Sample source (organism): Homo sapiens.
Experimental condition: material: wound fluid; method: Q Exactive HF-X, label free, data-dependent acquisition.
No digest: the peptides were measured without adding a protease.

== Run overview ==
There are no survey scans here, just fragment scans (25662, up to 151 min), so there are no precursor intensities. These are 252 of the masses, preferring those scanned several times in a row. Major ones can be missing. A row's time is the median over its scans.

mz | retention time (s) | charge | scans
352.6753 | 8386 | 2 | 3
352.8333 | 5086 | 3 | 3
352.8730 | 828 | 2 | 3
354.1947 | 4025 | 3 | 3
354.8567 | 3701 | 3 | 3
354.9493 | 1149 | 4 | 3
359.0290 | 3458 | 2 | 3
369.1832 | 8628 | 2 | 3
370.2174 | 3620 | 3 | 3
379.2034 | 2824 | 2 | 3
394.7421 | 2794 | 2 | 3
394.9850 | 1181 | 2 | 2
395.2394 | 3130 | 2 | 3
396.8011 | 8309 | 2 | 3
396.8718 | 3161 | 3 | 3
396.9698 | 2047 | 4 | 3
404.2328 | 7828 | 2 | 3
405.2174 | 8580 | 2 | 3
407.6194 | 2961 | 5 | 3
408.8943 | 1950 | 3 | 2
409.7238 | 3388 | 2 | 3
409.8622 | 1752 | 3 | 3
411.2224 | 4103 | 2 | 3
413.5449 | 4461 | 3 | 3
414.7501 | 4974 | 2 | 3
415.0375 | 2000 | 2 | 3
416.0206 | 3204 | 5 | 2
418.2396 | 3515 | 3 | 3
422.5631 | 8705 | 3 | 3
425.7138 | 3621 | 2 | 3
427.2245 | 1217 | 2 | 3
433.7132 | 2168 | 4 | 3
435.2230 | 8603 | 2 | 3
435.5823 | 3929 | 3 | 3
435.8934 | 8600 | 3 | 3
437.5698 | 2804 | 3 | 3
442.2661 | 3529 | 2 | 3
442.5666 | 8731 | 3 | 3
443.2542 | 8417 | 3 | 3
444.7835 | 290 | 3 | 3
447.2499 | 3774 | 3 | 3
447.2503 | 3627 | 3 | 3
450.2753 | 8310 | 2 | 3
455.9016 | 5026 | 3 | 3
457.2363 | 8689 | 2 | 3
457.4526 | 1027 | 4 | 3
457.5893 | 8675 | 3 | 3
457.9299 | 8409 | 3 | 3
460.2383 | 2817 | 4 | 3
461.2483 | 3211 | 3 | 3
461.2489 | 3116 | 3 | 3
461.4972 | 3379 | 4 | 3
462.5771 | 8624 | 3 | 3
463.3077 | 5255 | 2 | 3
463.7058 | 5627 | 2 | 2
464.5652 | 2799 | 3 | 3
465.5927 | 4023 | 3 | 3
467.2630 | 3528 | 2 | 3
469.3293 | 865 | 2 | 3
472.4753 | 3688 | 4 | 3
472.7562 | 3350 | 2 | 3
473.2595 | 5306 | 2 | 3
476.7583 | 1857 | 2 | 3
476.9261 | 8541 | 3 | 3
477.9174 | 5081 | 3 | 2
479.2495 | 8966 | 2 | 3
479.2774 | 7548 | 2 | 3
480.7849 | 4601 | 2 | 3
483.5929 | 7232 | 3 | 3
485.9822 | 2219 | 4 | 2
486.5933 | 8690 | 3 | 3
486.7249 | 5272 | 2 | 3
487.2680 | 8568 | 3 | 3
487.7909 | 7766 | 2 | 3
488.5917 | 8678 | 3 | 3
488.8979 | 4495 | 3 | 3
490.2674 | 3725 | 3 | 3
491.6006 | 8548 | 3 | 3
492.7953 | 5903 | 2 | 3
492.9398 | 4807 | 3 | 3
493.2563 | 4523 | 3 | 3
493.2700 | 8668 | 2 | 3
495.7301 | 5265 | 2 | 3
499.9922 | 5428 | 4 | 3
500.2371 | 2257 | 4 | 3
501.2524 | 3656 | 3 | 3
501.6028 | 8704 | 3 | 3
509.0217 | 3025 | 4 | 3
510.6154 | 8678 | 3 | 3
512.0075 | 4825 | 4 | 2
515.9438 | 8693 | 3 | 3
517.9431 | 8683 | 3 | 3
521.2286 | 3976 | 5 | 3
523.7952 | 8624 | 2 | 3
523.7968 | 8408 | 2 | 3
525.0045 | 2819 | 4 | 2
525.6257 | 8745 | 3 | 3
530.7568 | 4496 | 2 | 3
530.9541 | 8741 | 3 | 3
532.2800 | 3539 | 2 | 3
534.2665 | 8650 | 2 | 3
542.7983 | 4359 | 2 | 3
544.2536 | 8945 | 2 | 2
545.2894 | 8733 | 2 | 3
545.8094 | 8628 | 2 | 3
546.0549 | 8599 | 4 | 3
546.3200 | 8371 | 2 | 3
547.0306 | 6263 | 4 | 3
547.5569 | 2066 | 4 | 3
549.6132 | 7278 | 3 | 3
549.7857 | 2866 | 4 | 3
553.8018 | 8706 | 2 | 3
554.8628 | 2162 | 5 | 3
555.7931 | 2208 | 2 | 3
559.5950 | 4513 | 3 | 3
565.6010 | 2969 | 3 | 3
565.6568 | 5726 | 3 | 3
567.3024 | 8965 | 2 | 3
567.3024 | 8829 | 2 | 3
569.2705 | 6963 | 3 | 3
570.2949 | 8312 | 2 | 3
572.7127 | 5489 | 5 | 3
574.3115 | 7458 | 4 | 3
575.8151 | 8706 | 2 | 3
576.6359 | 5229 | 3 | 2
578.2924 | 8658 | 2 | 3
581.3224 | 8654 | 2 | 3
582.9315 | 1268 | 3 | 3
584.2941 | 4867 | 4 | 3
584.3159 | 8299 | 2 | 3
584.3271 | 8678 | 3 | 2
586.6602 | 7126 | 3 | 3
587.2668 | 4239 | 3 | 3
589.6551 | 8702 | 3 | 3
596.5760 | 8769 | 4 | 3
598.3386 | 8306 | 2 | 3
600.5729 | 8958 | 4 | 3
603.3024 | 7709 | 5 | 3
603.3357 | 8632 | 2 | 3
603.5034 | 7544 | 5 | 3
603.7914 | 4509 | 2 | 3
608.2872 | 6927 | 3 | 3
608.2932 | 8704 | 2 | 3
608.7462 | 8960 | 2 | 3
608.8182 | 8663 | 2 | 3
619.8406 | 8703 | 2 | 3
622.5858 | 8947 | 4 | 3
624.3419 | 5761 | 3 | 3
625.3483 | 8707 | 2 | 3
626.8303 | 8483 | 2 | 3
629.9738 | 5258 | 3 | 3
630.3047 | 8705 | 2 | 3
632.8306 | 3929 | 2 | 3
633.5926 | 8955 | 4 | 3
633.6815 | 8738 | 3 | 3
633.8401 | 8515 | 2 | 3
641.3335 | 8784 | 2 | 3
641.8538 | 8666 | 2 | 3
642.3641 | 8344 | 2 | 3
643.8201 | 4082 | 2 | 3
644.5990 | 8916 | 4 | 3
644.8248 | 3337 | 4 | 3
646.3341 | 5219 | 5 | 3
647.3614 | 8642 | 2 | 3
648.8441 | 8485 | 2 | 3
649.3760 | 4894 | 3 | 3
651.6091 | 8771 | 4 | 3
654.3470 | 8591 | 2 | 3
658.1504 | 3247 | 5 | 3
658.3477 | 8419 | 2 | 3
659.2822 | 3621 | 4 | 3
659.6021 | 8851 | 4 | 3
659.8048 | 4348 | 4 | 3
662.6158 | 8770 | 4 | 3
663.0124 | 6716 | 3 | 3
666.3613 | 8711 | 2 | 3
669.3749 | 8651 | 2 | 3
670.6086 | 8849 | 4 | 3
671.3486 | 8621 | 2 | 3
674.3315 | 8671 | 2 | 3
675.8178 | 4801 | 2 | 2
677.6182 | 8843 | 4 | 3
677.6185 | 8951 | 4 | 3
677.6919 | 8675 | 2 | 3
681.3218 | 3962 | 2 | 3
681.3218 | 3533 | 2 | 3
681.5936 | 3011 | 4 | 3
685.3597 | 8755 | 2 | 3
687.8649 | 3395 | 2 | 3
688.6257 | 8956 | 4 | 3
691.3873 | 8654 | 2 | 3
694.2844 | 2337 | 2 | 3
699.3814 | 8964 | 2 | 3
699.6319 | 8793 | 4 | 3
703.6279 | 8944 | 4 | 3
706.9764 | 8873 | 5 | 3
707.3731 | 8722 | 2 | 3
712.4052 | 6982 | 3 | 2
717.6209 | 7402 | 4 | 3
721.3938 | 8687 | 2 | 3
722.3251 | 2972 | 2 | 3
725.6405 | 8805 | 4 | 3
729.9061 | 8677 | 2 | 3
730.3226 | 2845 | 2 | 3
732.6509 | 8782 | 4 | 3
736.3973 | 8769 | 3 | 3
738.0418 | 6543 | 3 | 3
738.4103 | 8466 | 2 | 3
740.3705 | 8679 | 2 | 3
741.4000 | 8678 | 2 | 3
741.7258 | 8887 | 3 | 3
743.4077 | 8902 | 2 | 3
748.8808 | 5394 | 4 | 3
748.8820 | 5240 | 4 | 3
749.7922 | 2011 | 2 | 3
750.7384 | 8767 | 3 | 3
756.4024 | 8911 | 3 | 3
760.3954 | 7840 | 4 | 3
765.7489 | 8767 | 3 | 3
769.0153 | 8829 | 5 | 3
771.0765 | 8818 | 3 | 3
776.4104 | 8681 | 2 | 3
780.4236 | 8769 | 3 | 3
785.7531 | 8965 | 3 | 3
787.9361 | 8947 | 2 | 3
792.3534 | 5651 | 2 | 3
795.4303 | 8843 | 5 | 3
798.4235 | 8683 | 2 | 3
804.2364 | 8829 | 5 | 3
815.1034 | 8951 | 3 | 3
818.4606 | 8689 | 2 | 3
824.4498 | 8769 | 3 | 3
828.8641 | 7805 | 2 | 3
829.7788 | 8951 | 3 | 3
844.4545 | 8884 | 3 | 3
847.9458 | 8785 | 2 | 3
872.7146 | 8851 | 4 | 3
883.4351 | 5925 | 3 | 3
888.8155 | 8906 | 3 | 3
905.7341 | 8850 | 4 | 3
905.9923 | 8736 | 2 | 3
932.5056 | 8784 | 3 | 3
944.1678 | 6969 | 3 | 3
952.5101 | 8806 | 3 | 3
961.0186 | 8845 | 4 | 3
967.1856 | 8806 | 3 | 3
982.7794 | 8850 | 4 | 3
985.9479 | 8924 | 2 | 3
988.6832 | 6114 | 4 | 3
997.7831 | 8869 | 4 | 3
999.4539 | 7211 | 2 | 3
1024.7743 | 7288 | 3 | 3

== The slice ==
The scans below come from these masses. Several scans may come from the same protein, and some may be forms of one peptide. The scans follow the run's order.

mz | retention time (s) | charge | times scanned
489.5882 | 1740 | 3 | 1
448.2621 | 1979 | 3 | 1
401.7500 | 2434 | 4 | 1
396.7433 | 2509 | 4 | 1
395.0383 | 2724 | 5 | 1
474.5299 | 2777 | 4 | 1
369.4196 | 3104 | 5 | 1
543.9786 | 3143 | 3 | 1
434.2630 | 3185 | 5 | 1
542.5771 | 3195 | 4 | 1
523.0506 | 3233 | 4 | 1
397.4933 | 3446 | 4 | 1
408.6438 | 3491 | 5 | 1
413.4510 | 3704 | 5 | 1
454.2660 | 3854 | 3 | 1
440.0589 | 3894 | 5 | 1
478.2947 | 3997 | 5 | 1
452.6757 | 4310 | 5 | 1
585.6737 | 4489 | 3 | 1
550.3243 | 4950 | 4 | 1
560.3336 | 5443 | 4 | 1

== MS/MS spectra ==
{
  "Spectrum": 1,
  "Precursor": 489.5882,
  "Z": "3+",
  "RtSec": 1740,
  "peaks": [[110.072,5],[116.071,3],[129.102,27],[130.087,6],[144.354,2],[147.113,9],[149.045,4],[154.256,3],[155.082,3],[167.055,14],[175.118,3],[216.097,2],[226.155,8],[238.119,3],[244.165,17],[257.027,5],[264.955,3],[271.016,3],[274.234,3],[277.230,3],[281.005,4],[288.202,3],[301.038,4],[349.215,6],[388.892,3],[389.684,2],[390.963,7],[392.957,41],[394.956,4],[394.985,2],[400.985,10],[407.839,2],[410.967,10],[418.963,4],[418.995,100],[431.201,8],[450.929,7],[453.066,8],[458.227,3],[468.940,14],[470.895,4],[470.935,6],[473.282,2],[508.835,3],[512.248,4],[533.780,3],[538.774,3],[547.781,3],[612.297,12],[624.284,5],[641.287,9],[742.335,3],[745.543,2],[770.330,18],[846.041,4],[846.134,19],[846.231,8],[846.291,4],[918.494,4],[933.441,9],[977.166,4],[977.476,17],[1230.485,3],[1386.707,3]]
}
Fragment annotation: y1-H2O at 129.10; y1-NH3 at 130.09; y1 at 147.11; y2-H2O at 226.16; y2 at 244.17; y6^2 at 349.22; b4 at 512.25; y9-H2O^2 at 533.78; b9-H2O^2 at 538.77; b9^2 at 547.78; b10^2 at 612.30; b5 at 641.29; a6 at 742.34; b6 at 770.33; b8-H2O at 977.48
Best match: RPEEEEPKVEPK [confident, 99%]
From: Titin (TTN, Q8WZ42)

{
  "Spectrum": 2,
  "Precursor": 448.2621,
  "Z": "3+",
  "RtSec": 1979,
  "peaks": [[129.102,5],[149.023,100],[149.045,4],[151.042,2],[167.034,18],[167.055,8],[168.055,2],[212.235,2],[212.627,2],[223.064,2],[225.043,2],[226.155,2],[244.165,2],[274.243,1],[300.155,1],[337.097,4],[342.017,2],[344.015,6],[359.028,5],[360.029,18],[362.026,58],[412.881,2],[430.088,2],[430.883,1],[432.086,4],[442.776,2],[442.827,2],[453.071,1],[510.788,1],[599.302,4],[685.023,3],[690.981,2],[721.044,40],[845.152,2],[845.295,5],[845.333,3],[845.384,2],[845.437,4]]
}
Fragment annotation: y1-H2O at 129.10; b2 at 226.16; y2 at 244.17; y5^2 at 300.16; y9^2 at 510.79; y5 at 599.30
Best match: KPPPPKVPEEPK [probable, 90%]
From: Titin (TTN, Q8WZ42)

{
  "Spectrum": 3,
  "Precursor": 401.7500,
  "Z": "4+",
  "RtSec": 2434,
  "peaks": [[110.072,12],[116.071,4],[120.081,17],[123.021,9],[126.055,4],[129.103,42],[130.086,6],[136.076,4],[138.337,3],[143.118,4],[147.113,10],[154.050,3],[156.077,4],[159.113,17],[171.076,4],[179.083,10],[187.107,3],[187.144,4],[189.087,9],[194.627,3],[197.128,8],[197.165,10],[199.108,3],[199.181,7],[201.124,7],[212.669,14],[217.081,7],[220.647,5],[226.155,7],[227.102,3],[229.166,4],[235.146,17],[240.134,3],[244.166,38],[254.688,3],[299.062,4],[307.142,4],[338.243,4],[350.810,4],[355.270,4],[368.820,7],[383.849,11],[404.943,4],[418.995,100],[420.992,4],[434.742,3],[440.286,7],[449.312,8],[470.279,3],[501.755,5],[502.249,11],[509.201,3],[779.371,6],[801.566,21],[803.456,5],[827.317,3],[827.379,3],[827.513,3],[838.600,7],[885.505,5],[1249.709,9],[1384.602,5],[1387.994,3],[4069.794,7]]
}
Fragment annotation: y1-H2O at 129.10; y1-NH3 at 130.09; y1 at 147.11; y4^2 at 220.65; y2-H2O at 226.16; y2 at 244.17; b3-NH3 at 338.24; b3 at 355.27; y4 at 440.29; y11 at 1249.71
Best match: KLIPEEKKPTPVPK [probable, 90%]
From: Titin (TTN, Q8WZ42)

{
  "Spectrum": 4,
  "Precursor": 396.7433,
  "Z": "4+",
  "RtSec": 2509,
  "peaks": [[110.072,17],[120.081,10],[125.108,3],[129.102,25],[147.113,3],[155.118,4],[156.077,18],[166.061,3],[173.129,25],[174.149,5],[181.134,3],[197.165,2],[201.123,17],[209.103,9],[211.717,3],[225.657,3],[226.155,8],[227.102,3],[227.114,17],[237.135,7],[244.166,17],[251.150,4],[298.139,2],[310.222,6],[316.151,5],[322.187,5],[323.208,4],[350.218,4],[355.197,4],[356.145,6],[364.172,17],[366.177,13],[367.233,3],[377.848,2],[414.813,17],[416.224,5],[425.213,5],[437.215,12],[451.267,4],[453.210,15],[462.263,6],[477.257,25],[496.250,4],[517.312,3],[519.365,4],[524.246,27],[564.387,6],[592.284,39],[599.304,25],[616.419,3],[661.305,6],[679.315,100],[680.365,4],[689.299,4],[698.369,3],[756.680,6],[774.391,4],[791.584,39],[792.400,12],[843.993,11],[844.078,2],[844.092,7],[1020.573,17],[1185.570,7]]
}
Fragment annotation: y1-H2O at 129.10; y1 at 147.11; b4-NH3^2 at 225.66; y2-H2O at 226.16; y2 at 244.17; y3-H2O at 355.20; y8^2 at 462.26; b5 at 564.39; y5 at 599.30; y6-H2O at 680.37; y6 at 698.37; y9 at 1020.57
Best match: KLKPPPPKVPEEPK [probable, 90%]
From: Titin (TTN, Q8WZ42)

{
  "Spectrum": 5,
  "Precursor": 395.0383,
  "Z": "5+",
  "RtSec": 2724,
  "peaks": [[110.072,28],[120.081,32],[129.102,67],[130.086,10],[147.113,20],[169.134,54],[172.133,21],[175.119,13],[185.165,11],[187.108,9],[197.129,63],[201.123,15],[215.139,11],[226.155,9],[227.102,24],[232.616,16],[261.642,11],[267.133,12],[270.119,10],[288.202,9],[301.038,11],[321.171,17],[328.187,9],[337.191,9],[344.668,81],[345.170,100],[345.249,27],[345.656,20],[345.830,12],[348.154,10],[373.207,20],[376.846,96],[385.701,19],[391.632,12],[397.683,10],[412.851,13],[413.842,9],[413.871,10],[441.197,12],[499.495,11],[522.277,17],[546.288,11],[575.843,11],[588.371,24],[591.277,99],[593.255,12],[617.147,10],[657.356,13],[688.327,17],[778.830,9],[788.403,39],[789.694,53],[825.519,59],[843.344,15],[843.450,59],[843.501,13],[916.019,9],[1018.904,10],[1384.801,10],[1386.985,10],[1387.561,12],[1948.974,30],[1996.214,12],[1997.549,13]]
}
Fragment annotation: y1-H2O at 129.10; y1-NH3 at 130.09; y1 at 147.11; y3^2 at 187.11; y3 at 373.21; parent-NH3^5 at 391.63; y10^2 at 575.84; y7 at 825.52
Best match: KEAPPAKVPEVPKKVPEK [possible, 60%]
From: Titin (TTN, Q8WZ42), if the peptide is right

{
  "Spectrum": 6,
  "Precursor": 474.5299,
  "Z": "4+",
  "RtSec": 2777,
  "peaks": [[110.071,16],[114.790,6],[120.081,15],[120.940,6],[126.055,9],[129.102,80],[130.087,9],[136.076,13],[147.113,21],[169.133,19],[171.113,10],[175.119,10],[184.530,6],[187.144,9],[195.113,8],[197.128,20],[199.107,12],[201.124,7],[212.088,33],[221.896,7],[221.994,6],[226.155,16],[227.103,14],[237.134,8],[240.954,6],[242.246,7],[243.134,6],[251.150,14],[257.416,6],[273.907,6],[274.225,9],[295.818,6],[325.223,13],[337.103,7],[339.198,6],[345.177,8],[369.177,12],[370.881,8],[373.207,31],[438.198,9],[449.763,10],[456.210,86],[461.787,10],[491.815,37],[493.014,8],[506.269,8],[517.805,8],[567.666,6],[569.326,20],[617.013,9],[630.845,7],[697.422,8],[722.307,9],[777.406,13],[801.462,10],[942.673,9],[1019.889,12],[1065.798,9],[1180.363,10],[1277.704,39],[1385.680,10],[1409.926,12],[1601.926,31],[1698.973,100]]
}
Fragment annotation: y1-H2O at 129.10; y1-NH3 at 130.09; y1 at 147.11; a2 at 169.13; b2 at 197.13; internal-PKV at 325.22; y3 at 373.21; y16^4 at 449.76; y8^2 at 461.79; y5 at 569.33; y11-NH3^2 at 630.85; y6 at 697.42; y14^2 at 801.46; y11 at 1277.70; y14 at 1601.93; y15 at 1698.97
Best match: VPPPKVPEEPKKPVPEK [confident, 99%]
From: Titin (TTN, Q8WZ42)

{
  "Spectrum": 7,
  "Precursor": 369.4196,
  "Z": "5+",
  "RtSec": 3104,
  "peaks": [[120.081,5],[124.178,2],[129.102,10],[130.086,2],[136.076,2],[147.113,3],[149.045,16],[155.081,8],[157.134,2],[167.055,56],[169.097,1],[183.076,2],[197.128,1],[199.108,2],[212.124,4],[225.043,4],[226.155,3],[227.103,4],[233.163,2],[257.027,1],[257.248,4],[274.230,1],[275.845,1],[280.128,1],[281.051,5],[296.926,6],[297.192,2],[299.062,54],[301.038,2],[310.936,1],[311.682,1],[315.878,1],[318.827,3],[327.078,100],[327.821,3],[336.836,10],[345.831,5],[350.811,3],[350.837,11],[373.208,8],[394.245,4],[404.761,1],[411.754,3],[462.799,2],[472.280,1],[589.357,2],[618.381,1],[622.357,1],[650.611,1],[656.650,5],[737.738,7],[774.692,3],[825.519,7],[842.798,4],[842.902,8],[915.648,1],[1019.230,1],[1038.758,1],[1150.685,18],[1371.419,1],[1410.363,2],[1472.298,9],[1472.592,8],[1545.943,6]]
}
Fragment annotation: y1-H2O at 129.10; y1-NH3 at 130.09; y1 at 147.11; b2-H2O at 183.08; y7^3 at 275.85; b3-H2O at 280.13; y3 at 373.21; y8^2 at 462.80; y4 at 472.28; b12^2 at 622.36; y7 at 825.52; y10 at 1150.69; y14 at 1545.94
Best match: EAPPAKVPEVPKKVPEK [probable, 90%]
From: Titin (TTN, Q8WZ42)

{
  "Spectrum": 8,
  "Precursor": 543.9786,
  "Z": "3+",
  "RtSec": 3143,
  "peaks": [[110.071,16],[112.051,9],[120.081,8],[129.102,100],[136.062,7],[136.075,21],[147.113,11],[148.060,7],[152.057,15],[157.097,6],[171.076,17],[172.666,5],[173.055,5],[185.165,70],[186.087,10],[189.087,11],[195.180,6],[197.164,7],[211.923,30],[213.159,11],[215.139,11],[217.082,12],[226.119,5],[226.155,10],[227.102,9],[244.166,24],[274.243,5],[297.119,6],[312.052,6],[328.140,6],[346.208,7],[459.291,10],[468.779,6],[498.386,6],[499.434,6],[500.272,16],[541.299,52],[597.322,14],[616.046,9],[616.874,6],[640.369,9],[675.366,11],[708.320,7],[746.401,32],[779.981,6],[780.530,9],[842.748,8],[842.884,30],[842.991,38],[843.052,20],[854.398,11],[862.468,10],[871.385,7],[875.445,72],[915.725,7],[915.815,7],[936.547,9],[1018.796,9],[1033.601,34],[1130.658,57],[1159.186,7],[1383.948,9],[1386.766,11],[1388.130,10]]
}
Fragment annotation: y1-H2O at 129.10; y1 at 147.11; y2-H2O at 226.16; y2 at 244.17; y9^2 at 468.78; b4 at 500.27; y5 at 541.30; b5 at 597.32; y6 at 640.37; b8 at 862.47; y9 at 936.55; y10 at 1033.60; y11 at 1130.66; b13 at 1386.77
Best match: KIEEPPPAKVPEAPK [confident, 99%]
From: Titin (TTN, Q8WZ42)

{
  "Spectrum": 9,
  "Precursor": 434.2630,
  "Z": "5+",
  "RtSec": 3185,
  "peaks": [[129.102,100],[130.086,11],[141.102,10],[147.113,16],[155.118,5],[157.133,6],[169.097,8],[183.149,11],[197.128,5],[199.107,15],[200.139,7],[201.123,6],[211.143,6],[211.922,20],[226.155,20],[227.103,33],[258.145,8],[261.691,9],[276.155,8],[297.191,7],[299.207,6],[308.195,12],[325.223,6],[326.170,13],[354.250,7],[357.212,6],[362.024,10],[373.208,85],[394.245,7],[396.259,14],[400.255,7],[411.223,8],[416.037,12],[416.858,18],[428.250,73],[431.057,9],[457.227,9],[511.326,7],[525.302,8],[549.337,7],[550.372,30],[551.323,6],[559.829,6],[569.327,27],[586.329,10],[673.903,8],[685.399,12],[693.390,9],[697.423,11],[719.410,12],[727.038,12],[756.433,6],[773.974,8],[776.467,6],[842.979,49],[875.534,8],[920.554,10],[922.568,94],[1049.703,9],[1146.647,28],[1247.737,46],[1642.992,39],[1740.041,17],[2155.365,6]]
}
Fragment annotation: y1-H2O at 129.10; y1-NH3 at 130.09; internal-AP-CO at 141.10; y1 at 147.11; internal-AP at 169.10; internal-VP at 197.13; internal-PE-CO at 199.11; internal-AK at 200.14; b2-NH3 at 211.14; internal-PK at 226.16; internal-PE at 227.10; y2-H2O at 258.15; y2 at 276.16; internal-PAK at 297.19; internal-AKV at 299.21; y8^3 at 308.20; internal-KVP at 325.22; internal-VPE at 326.17; internal-PKK at 354.25; b3 at 357.21; y3 at 373.21; internal-PPAK at 394.25; internal-PAKV at 396.26; a4 at 400.26; b4-NH3 at 411.22; b4 at 428.25; y9^2 at 511.33; b5 at 525.30; internal-PKKPV at 550.37; y5-H2O at 551.32; y5 at 569.33; y12^2 at 673.90; b7 at 693.39; y6 at 697.42; b9 at 920.55; y8 at 922.57; b11 at 1146.65; y11 at 1247.74; y15 at 1642.99; y16 at 1740.04
Best match: KVEAPPAKVPEVPKKPVPEK [confident, 99%]
From: Titin (TTN, Q8WZ42)

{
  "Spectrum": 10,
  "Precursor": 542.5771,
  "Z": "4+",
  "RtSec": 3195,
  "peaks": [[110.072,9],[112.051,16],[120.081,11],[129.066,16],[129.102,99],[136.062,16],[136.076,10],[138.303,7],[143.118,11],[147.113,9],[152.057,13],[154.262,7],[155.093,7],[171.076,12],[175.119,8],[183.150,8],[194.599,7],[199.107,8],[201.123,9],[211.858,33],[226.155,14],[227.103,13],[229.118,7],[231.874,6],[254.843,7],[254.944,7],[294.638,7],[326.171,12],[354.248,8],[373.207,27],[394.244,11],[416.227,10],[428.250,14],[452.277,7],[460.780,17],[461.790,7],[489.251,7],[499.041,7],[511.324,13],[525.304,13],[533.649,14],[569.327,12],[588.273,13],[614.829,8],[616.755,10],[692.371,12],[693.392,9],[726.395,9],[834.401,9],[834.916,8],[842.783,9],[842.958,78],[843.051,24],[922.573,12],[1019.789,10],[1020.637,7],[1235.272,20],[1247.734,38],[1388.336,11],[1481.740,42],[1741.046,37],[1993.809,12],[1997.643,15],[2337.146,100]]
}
The same neutral mass as scan 9, at another charge and at about the same time. The peaks in common include that scan's b5, b7, y1, y3, y5, y8, y9^2 and y11.
Fragment annotation: y1-H2O at 129.10; y1 at 147.11; y3 at 373.21; b4 at 428.25; b9^2 at 460.78; y8^2 at 461.79; y9^2 at 511.32; b5 at 525.30; y5 at 569.33; b7 at 693.39; y8 at 922.57; y11 at 1247.73
Best match: KVEAPPAKVPEVPKKPVPEK [probable, 90%]
From: Titin (TTN, Q8WZ42)

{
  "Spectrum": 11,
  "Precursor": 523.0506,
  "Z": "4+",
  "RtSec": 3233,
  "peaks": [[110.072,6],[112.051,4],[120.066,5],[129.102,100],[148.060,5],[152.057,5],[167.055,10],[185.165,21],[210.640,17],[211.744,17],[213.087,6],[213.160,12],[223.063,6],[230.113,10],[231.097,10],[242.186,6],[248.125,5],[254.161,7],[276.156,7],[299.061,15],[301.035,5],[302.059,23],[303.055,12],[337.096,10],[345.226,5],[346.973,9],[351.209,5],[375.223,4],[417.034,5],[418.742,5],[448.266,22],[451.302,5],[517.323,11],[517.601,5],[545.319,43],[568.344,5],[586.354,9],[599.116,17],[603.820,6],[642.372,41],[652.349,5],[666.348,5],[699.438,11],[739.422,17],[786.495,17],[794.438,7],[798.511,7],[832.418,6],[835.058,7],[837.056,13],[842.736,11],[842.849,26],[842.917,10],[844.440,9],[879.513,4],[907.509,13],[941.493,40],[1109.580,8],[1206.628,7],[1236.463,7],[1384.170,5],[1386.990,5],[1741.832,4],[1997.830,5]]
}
Fragment annotation: y1 at 148.06; b2 at 242.19; y2 at 276.16; b6^2 at 345.23; y3 at 375.22; b13^3 at 448.27; internal-PRPPP at 545.32; y11^2 at 603.82; internal-PRPPPP at 642.37; y12^2 at 652.35; internal-PPKEDV at 666.35; b7 at 786.50; y7 at 844.44; b17^2 at 907.51; y8 at 941.49; y10 at 1109.58; y11 at 1206.63
Best match: LKPRPPPPPPAPPKEDVKE [confident, 98%]
From: Titin (TTN, Q8WZ42)

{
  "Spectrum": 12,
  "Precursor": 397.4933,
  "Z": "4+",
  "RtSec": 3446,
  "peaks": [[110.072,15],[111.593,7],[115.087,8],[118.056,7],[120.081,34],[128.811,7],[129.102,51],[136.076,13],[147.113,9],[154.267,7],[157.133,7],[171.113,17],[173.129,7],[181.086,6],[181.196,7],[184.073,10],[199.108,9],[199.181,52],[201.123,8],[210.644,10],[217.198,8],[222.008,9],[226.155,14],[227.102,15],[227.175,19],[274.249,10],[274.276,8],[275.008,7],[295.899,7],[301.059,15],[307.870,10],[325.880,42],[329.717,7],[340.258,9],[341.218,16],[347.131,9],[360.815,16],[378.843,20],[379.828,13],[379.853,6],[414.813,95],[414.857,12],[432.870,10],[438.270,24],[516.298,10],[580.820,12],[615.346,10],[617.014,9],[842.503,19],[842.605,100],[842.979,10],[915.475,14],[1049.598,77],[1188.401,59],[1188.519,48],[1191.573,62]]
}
Fragment annotation: y1-H2O at 129.10; y1 at 147.11; y3^2 at 171.11; a2 at 199.18; y2-H2O at 226.16; b2 at 227.18; b3 at 340.26; y3 at 341.22; y4 at 438.27; y9-H2O^2 at 516.30; y11-H2O^2 at 615.35; y9 at 1049.60
Best match: LLLPTPEEKKPPPK [probable, 90%]
From: Titin (TTN, Q8WZ42)

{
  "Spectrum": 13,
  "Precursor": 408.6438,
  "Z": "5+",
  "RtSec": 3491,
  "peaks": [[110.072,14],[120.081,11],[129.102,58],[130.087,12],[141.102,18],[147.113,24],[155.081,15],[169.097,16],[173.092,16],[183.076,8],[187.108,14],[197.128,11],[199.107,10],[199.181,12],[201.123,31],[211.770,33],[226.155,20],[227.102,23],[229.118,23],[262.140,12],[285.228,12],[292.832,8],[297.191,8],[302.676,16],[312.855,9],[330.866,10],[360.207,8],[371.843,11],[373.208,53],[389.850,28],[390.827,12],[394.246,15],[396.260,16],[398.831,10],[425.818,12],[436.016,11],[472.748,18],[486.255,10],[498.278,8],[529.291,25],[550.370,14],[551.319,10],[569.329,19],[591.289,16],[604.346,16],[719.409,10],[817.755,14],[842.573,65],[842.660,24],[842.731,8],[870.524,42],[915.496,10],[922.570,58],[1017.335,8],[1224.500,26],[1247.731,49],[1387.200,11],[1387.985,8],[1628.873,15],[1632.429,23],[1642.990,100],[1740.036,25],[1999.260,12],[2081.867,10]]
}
Compared with scan 9, this peptide measures about 128.10 Da lighter. Recurring here: scan 9's y1, y3, y5, y8, y11, y15 and y16. Shifted by that mass: that scan's b3 to 229.12 (b2 here).
Fragment annotation: y1-H2O at 129.10; y1-NH3 at 130.09; y1 at 147.11; y3^2 at 187.11; a2 at 201.12; b2 at 229.12; internal-PAK at 297.19; y3 at 373.21; internal-PPAK at 394.25; internal-PAKV at 396.26; internal-PKKPV at 550.37; y5-H2O at 551.32; y5 at 569.33; y16^2 at 870.52; y8 at 922.57; y11 at 1247.73; y15 at 1642.99; y16 at 1740.04
Best match: VEAPPAKVPEVPKKPVPEK [probable, 90%]
From: Titin (TTN, Q8WZ42)

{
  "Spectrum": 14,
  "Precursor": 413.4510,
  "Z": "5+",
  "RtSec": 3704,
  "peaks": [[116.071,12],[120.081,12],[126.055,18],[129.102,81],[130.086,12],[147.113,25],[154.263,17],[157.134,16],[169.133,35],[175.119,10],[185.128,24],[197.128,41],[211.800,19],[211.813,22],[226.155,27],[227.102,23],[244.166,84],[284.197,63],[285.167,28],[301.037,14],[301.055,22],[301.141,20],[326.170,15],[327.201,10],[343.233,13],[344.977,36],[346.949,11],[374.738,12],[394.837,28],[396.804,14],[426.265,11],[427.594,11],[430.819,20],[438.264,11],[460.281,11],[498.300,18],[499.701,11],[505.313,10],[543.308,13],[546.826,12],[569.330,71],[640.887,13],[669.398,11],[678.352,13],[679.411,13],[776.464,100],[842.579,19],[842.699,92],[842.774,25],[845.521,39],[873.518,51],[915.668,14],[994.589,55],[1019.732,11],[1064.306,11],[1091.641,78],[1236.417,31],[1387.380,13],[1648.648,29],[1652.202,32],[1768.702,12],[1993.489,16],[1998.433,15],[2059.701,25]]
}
Fragment annotation: y1-H2O at 129.10; y1-NH3 at 130.09; y1 at 147.11; a2 at 169.13; b2 at 197.13; y2-H2O at 226.16; y2 at 244.17; y5^2 at 285.17; internal-PEV at 326.17; internal-PTK at 327.20; y3 at 343.23; y5 at 569.33; internal-PKKPEV at 679.41; a8 at 845.52; b8 at 873.52; y9 at 994.59; y10 at 1091.64
Best match: VPPPKKPEVPPTKVPEVPK [probable, 90%]
From: Titin (TTN, Q8WZ42)

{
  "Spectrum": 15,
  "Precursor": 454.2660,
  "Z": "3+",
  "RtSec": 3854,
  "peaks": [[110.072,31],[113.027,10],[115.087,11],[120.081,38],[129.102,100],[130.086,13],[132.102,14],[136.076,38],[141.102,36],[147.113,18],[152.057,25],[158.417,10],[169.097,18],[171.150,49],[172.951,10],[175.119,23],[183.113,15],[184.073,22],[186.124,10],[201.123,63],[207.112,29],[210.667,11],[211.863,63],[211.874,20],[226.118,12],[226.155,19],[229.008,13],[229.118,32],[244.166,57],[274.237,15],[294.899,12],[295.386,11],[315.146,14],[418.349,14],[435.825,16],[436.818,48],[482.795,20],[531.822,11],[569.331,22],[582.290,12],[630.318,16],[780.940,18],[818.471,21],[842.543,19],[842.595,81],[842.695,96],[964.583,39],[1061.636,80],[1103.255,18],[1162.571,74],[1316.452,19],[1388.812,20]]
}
Against scan 13, this peptide measures about 678.41 Da lighter. Recurring here: scan 13's b2 and y1. Shifted by that mass: that scan's y8 to 244.17 (y2 here), y11 to 569.33 (y5 here), y15 to 964.58 (y9 here), y16 to 1061.64 (y10 here).
Fragment annotation: y1-H2O at 129.10; y1-NH3 at 130.09; y1 at 147.11; a2 at 201.12; y2-H2O at 226.16; b2 at 229.12; y2 at 244.17; y9^2 at 482.80; y5 at 569.33; y9 at 964.58; y10 at 1061.64
Best match: VEAPPAKVPEVPK [confident, 99%]
From: Titin (TTN, Q8WZ42)

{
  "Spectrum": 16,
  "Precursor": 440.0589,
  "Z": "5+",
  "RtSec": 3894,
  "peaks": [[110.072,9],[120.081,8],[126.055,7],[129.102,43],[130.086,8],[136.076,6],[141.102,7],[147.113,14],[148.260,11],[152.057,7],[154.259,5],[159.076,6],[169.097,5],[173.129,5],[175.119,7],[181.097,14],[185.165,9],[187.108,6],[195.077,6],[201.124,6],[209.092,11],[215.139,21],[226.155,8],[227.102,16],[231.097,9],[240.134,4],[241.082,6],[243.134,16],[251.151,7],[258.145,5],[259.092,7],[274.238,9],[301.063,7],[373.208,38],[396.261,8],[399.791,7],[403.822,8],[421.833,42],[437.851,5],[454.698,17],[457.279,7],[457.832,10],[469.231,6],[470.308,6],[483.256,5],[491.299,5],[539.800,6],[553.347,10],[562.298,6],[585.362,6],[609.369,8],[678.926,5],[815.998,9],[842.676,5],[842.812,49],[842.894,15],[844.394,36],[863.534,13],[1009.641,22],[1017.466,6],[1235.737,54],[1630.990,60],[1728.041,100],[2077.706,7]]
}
Fragment annotation: y1-H2O at 129.10; y1-NH3 at 130.09; internal-PA-CO at 141.10; y1 at 147.11; internal-PA at 169.10; y3^2 at 187.11; internal-EP-H2O at 209.09; a2 at 215.14; internal-PK at 226.16; internal-EP at 227.10; internal-EE-CO at 231.10; internal-EE-H2O at 241.08; b2 at 243.13; y2-H2O at 258.15; internal-EE at 259.09; y3 at 373.21; internal-PAKV at 396.26; b4 at 469.23; internal-PPPAK at 491.30; y5 at 585.36; y11-H2O^2 at 609.37; y15^2 at 816.00; y9 at 1009.64; y11 at 1235.74; y15 at 1630.99; y16 at 1728.04
Best match: IEEPPPAKVPEAPKKIVPEK [probable, 90%]
From: Titin (TTN, Q8WZ42)

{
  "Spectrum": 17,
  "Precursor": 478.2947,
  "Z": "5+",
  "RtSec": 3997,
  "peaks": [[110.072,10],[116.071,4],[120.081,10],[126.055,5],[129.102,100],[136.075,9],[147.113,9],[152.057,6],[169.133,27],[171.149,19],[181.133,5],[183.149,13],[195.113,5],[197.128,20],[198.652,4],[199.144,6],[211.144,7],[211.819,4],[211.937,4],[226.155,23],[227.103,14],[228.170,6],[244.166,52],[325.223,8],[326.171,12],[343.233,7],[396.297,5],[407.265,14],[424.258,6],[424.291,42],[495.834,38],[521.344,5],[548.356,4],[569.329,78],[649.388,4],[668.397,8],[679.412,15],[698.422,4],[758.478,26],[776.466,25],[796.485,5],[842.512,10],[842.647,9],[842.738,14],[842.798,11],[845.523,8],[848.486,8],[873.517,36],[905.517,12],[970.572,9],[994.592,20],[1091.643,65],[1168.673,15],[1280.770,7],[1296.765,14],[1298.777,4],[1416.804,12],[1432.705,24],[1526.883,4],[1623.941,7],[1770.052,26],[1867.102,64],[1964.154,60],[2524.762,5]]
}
Relative to scan 14, the neutral mass is about 324.22 Da heavier. Shared peaks include that scan's y1, y2, y3, y5, y9 and y10. Shifted by that mass: that scan's b2 to 521.34 (b5 here).
Fragment annotation: y1-H2O at 129.10; y1 at 147.11; internal-VP-CO at 169.13; internal-PP at 195.11; internal-VP at 197.13; b2-NH3 at 211.14; y2-H2O at 226.16; internal-PE at 227.10; b2 at 228.17; y2 at 244.17; b3 at 325.22; internal-PEV at 326.17; y3 at 343.23; a4 at 396.30; b4-NH3 at 407.27; internal-PPTK at 424.26; b4 at 424.29; b5 at 521.34; internal-PPPKK at 548.36; y5 at 569.33; y6 at 668.40; internal-PKKPEV at 679.41; b7-NH3 at 698.42; y7 at 796.49; y9 at 994.59; y10 at 1091.64; y13 at 1416.80; y14-H2O at 1526.88; y16 at 1770.05; y17 at 1867.10; y18 at 1964.15
Best match: KVPVPPPKKPEVPPTKVPEVPK [confident, 99%]
From: Titin (TTN, Q8WZ42)

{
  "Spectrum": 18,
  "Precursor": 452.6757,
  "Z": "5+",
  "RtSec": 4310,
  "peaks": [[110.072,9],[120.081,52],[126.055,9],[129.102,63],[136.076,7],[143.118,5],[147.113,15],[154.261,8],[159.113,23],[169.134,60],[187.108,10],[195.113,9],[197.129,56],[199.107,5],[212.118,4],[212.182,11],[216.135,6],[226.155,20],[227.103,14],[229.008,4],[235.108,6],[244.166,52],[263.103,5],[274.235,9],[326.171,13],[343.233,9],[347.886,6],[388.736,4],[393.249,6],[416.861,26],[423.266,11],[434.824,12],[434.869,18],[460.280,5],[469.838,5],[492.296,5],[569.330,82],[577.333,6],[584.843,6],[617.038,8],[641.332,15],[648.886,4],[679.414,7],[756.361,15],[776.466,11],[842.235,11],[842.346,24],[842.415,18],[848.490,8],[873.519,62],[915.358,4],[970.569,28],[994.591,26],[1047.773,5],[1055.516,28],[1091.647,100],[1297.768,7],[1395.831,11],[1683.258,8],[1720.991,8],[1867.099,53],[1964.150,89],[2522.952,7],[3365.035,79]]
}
Against scan 17, the neutral mass is about 128.09 Da lighter. Shared peaks include that scan's y1, y2, y3, y5, y9, y10, y17 and y18. Shifted by that mass: scan 17's b3 to 197.13 (b2 here), b5 to 393.25 (b4 here).
Fragment annotation: y1-H2O at 129.10; y1 at 147.11; a2 at 169.13; internal-PP at 195.11; b2 at 197.13; internal-PT at 199.11; y2-H2O at 226.16; internal-PE at 227.10; y2 at 244.17; internal-PEV at 326.17; y3 at 343.23; b4 at 393.25; y5 at 569.33; internal-PKKPEV at 679.41; y9 at 994.59; y10 at 1091.65; y17 at 1867.10; y18 at 1964.15
Best match: VPVPPPKKPEVPPTKVPEVPK [probable, 90%]
From: Titin (TTN, Q8WZ42)

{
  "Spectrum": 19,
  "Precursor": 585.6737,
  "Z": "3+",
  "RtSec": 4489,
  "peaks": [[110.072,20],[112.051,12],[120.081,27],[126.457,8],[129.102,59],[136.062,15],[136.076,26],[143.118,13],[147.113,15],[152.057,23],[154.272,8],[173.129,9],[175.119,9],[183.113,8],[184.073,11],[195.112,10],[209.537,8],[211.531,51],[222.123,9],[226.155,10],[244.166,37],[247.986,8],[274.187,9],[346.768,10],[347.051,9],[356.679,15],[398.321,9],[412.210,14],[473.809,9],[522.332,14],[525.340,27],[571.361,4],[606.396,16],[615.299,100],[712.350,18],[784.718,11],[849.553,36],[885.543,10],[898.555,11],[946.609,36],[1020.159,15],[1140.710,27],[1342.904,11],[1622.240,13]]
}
Fragment annotation: y1-H2O at 129.10; y1 at 147.11; internal-PP at 195.11; y2-H2O at 226.16; y2 at 244.17; b6^2 at 356.68; y9^2 at 473.81; y10^2 at 522.33; y5 at 525.34; internal-PKVPAL at 606.40; b5 at 615.30; b6 at 712.35; y8 at 849.55; y9 at 946.61; y11 at 1140.71
Best match: KEEEVPPPPKVPALPK [probable, 90%]
From: Titin (TTN, Q8WZ42)

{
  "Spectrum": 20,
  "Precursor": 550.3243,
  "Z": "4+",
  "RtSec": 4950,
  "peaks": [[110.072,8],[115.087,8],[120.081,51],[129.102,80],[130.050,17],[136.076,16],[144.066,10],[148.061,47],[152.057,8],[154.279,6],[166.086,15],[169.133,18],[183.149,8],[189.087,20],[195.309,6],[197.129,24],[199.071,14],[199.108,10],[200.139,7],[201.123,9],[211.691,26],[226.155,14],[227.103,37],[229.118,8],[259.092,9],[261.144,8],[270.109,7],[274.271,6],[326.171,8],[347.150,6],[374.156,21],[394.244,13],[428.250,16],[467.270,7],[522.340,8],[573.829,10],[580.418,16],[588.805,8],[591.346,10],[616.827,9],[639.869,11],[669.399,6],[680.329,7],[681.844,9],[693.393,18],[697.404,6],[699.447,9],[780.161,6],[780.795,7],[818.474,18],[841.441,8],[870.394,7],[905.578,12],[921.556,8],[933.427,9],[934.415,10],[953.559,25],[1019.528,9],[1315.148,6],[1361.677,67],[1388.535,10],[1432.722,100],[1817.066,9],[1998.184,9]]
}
Fragment annotation: y1-H2O at 130.05; y1 at 148.06; y2-H2O at 259.09; y3 at 374.16; b4 at 428.25; b11^2 at 573.83; y10^2 at 591.35; y11^2 at 639.87; b7 at 693.39; y8 at 953.56
Best match: KVEAPPAKVPEVPKKLIPEE [probable, 90%]
From: Titin (TTN, Q8WZ42)

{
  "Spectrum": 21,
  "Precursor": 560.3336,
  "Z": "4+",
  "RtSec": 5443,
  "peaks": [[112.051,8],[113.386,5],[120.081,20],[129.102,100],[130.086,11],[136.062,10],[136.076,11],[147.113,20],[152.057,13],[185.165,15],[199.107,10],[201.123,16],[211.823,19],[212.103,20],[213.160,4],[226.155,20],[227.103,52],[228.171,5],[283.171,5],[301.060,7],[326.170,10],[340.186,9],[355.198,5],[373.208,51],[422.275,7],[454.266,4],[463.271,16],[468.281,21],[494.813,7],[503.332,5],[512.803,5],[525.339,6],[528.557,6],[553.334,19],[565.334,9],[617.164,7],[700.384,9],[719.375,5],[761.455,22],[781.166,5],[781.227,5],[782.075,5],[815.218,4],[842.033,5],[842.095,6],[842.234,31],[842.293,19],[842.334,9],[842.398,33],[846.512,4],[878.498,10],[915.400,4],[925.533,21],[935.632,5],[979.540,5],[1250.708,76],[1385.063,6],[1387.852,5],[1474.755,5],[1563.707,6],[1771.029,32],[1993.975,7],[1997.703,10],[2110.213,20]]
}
Fragment annotation: y1-H2O at 129.10; y1-NH3 at 130.09; y1 at 147.11; internal-PE-CO at 199.11; b2 at 226.16; internal-PE at 227.10; internal-VK at 228.17; b5^2 at 283.17; internal-VPE at 326.17; internal-PEL at 340.19; b3 at 355.20; y3 at 373.21; internal-PPVK at 422.28; y4-H2O at 454.27; y8^2 at 463.27; b4 at 468.28; b9^2 at 494.81; y9^2 at 512.80; y5-H2O at 553.33; b5 at 565.33; y6 at 700.38; b7 at 761.46; y8 at 925.53; y11 at 1250.71; y16 at 1771.03; y19 at 2110.21
Best match: KPELPPVKVPEVPKEVVPEK [confident, 99%]
From: Titin (TTN, Q8WZ42)

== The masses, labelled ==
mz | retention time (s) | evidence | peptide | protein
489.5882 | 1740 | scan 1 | RPEEEEPKVEPK | TTN
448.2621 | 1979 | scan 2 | KPPPPKVPEEPK | TTN
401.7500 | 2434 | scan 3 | KLIPEEKKPTPVPK | TTN
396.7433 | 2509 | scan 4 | KLKPPPPKVPEEPK | TTN
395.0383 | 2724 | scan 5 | KEAPPAKVPEVPKKVPEK (uncertain) | TTN, if the peptide is right
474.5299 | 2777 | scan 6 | VPPPKVPEEPKKPVPEK | TTN
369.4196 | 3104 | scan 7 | EAPPAKVPEVPKKVPEK | TTN
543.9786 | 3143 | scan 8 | KIEEPPPAKVPEAPK | TTN
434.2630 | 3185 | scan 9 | KVEAPPAKVPEVPKKPVPEK | TTN
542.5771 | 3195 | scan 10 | KVEAPPAKVPEVPKKPVPEK | TTN
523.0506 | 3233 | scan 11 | LKPRPPPPPPAPPKEDVKE | TTN
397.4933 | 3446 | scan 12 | LLLPTPEEKKPPPK | TTN
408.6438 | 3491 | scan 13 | VEAPPAKVPEVPKKPVPEK | TTN
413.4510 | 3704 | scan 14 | VPPPKKPEVPPTKVPEVPK | TTN
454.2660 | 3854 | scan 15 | VEAPPAKVPEVPK | TTN
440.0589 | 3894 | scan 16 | IEEPPPAKVPEAPKKIVPEK | TTN
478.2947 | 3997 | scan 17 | KVPVPPPKKPEVPPTKVPEVPK | TTN
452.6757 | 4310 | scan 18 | VPVPPPKKPEVPPTKVPEVPK | TTN
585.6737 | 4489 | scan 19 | KEEEVPPPPKVPALPK | TTN
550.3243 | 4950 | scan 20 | KVEAPPAKVPEVPKKLIPEE | TTN
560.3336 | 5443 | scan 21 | KPELPPVKVPEVPKEVVPEK | TTN

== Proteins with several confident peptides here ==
- Scans 1, 2, 3, 4, 6, 7, 8, 9, 10, 11, 12, 13, 14, 15, 16, 17, 18, 19, 20 and 21: 19 peptides of Titin (TTN, Q8WZ42). These scans cover residues 9894-9907, 10344-10359, 10498-10518, 10530-10546, 10758-10771, 10951-10970, 10979-11006, 11239-11255, 11464-11485, 11640-11659, 11804-11822 and 11883-11894 of its 34350 residues. Scan 5 may belong here too.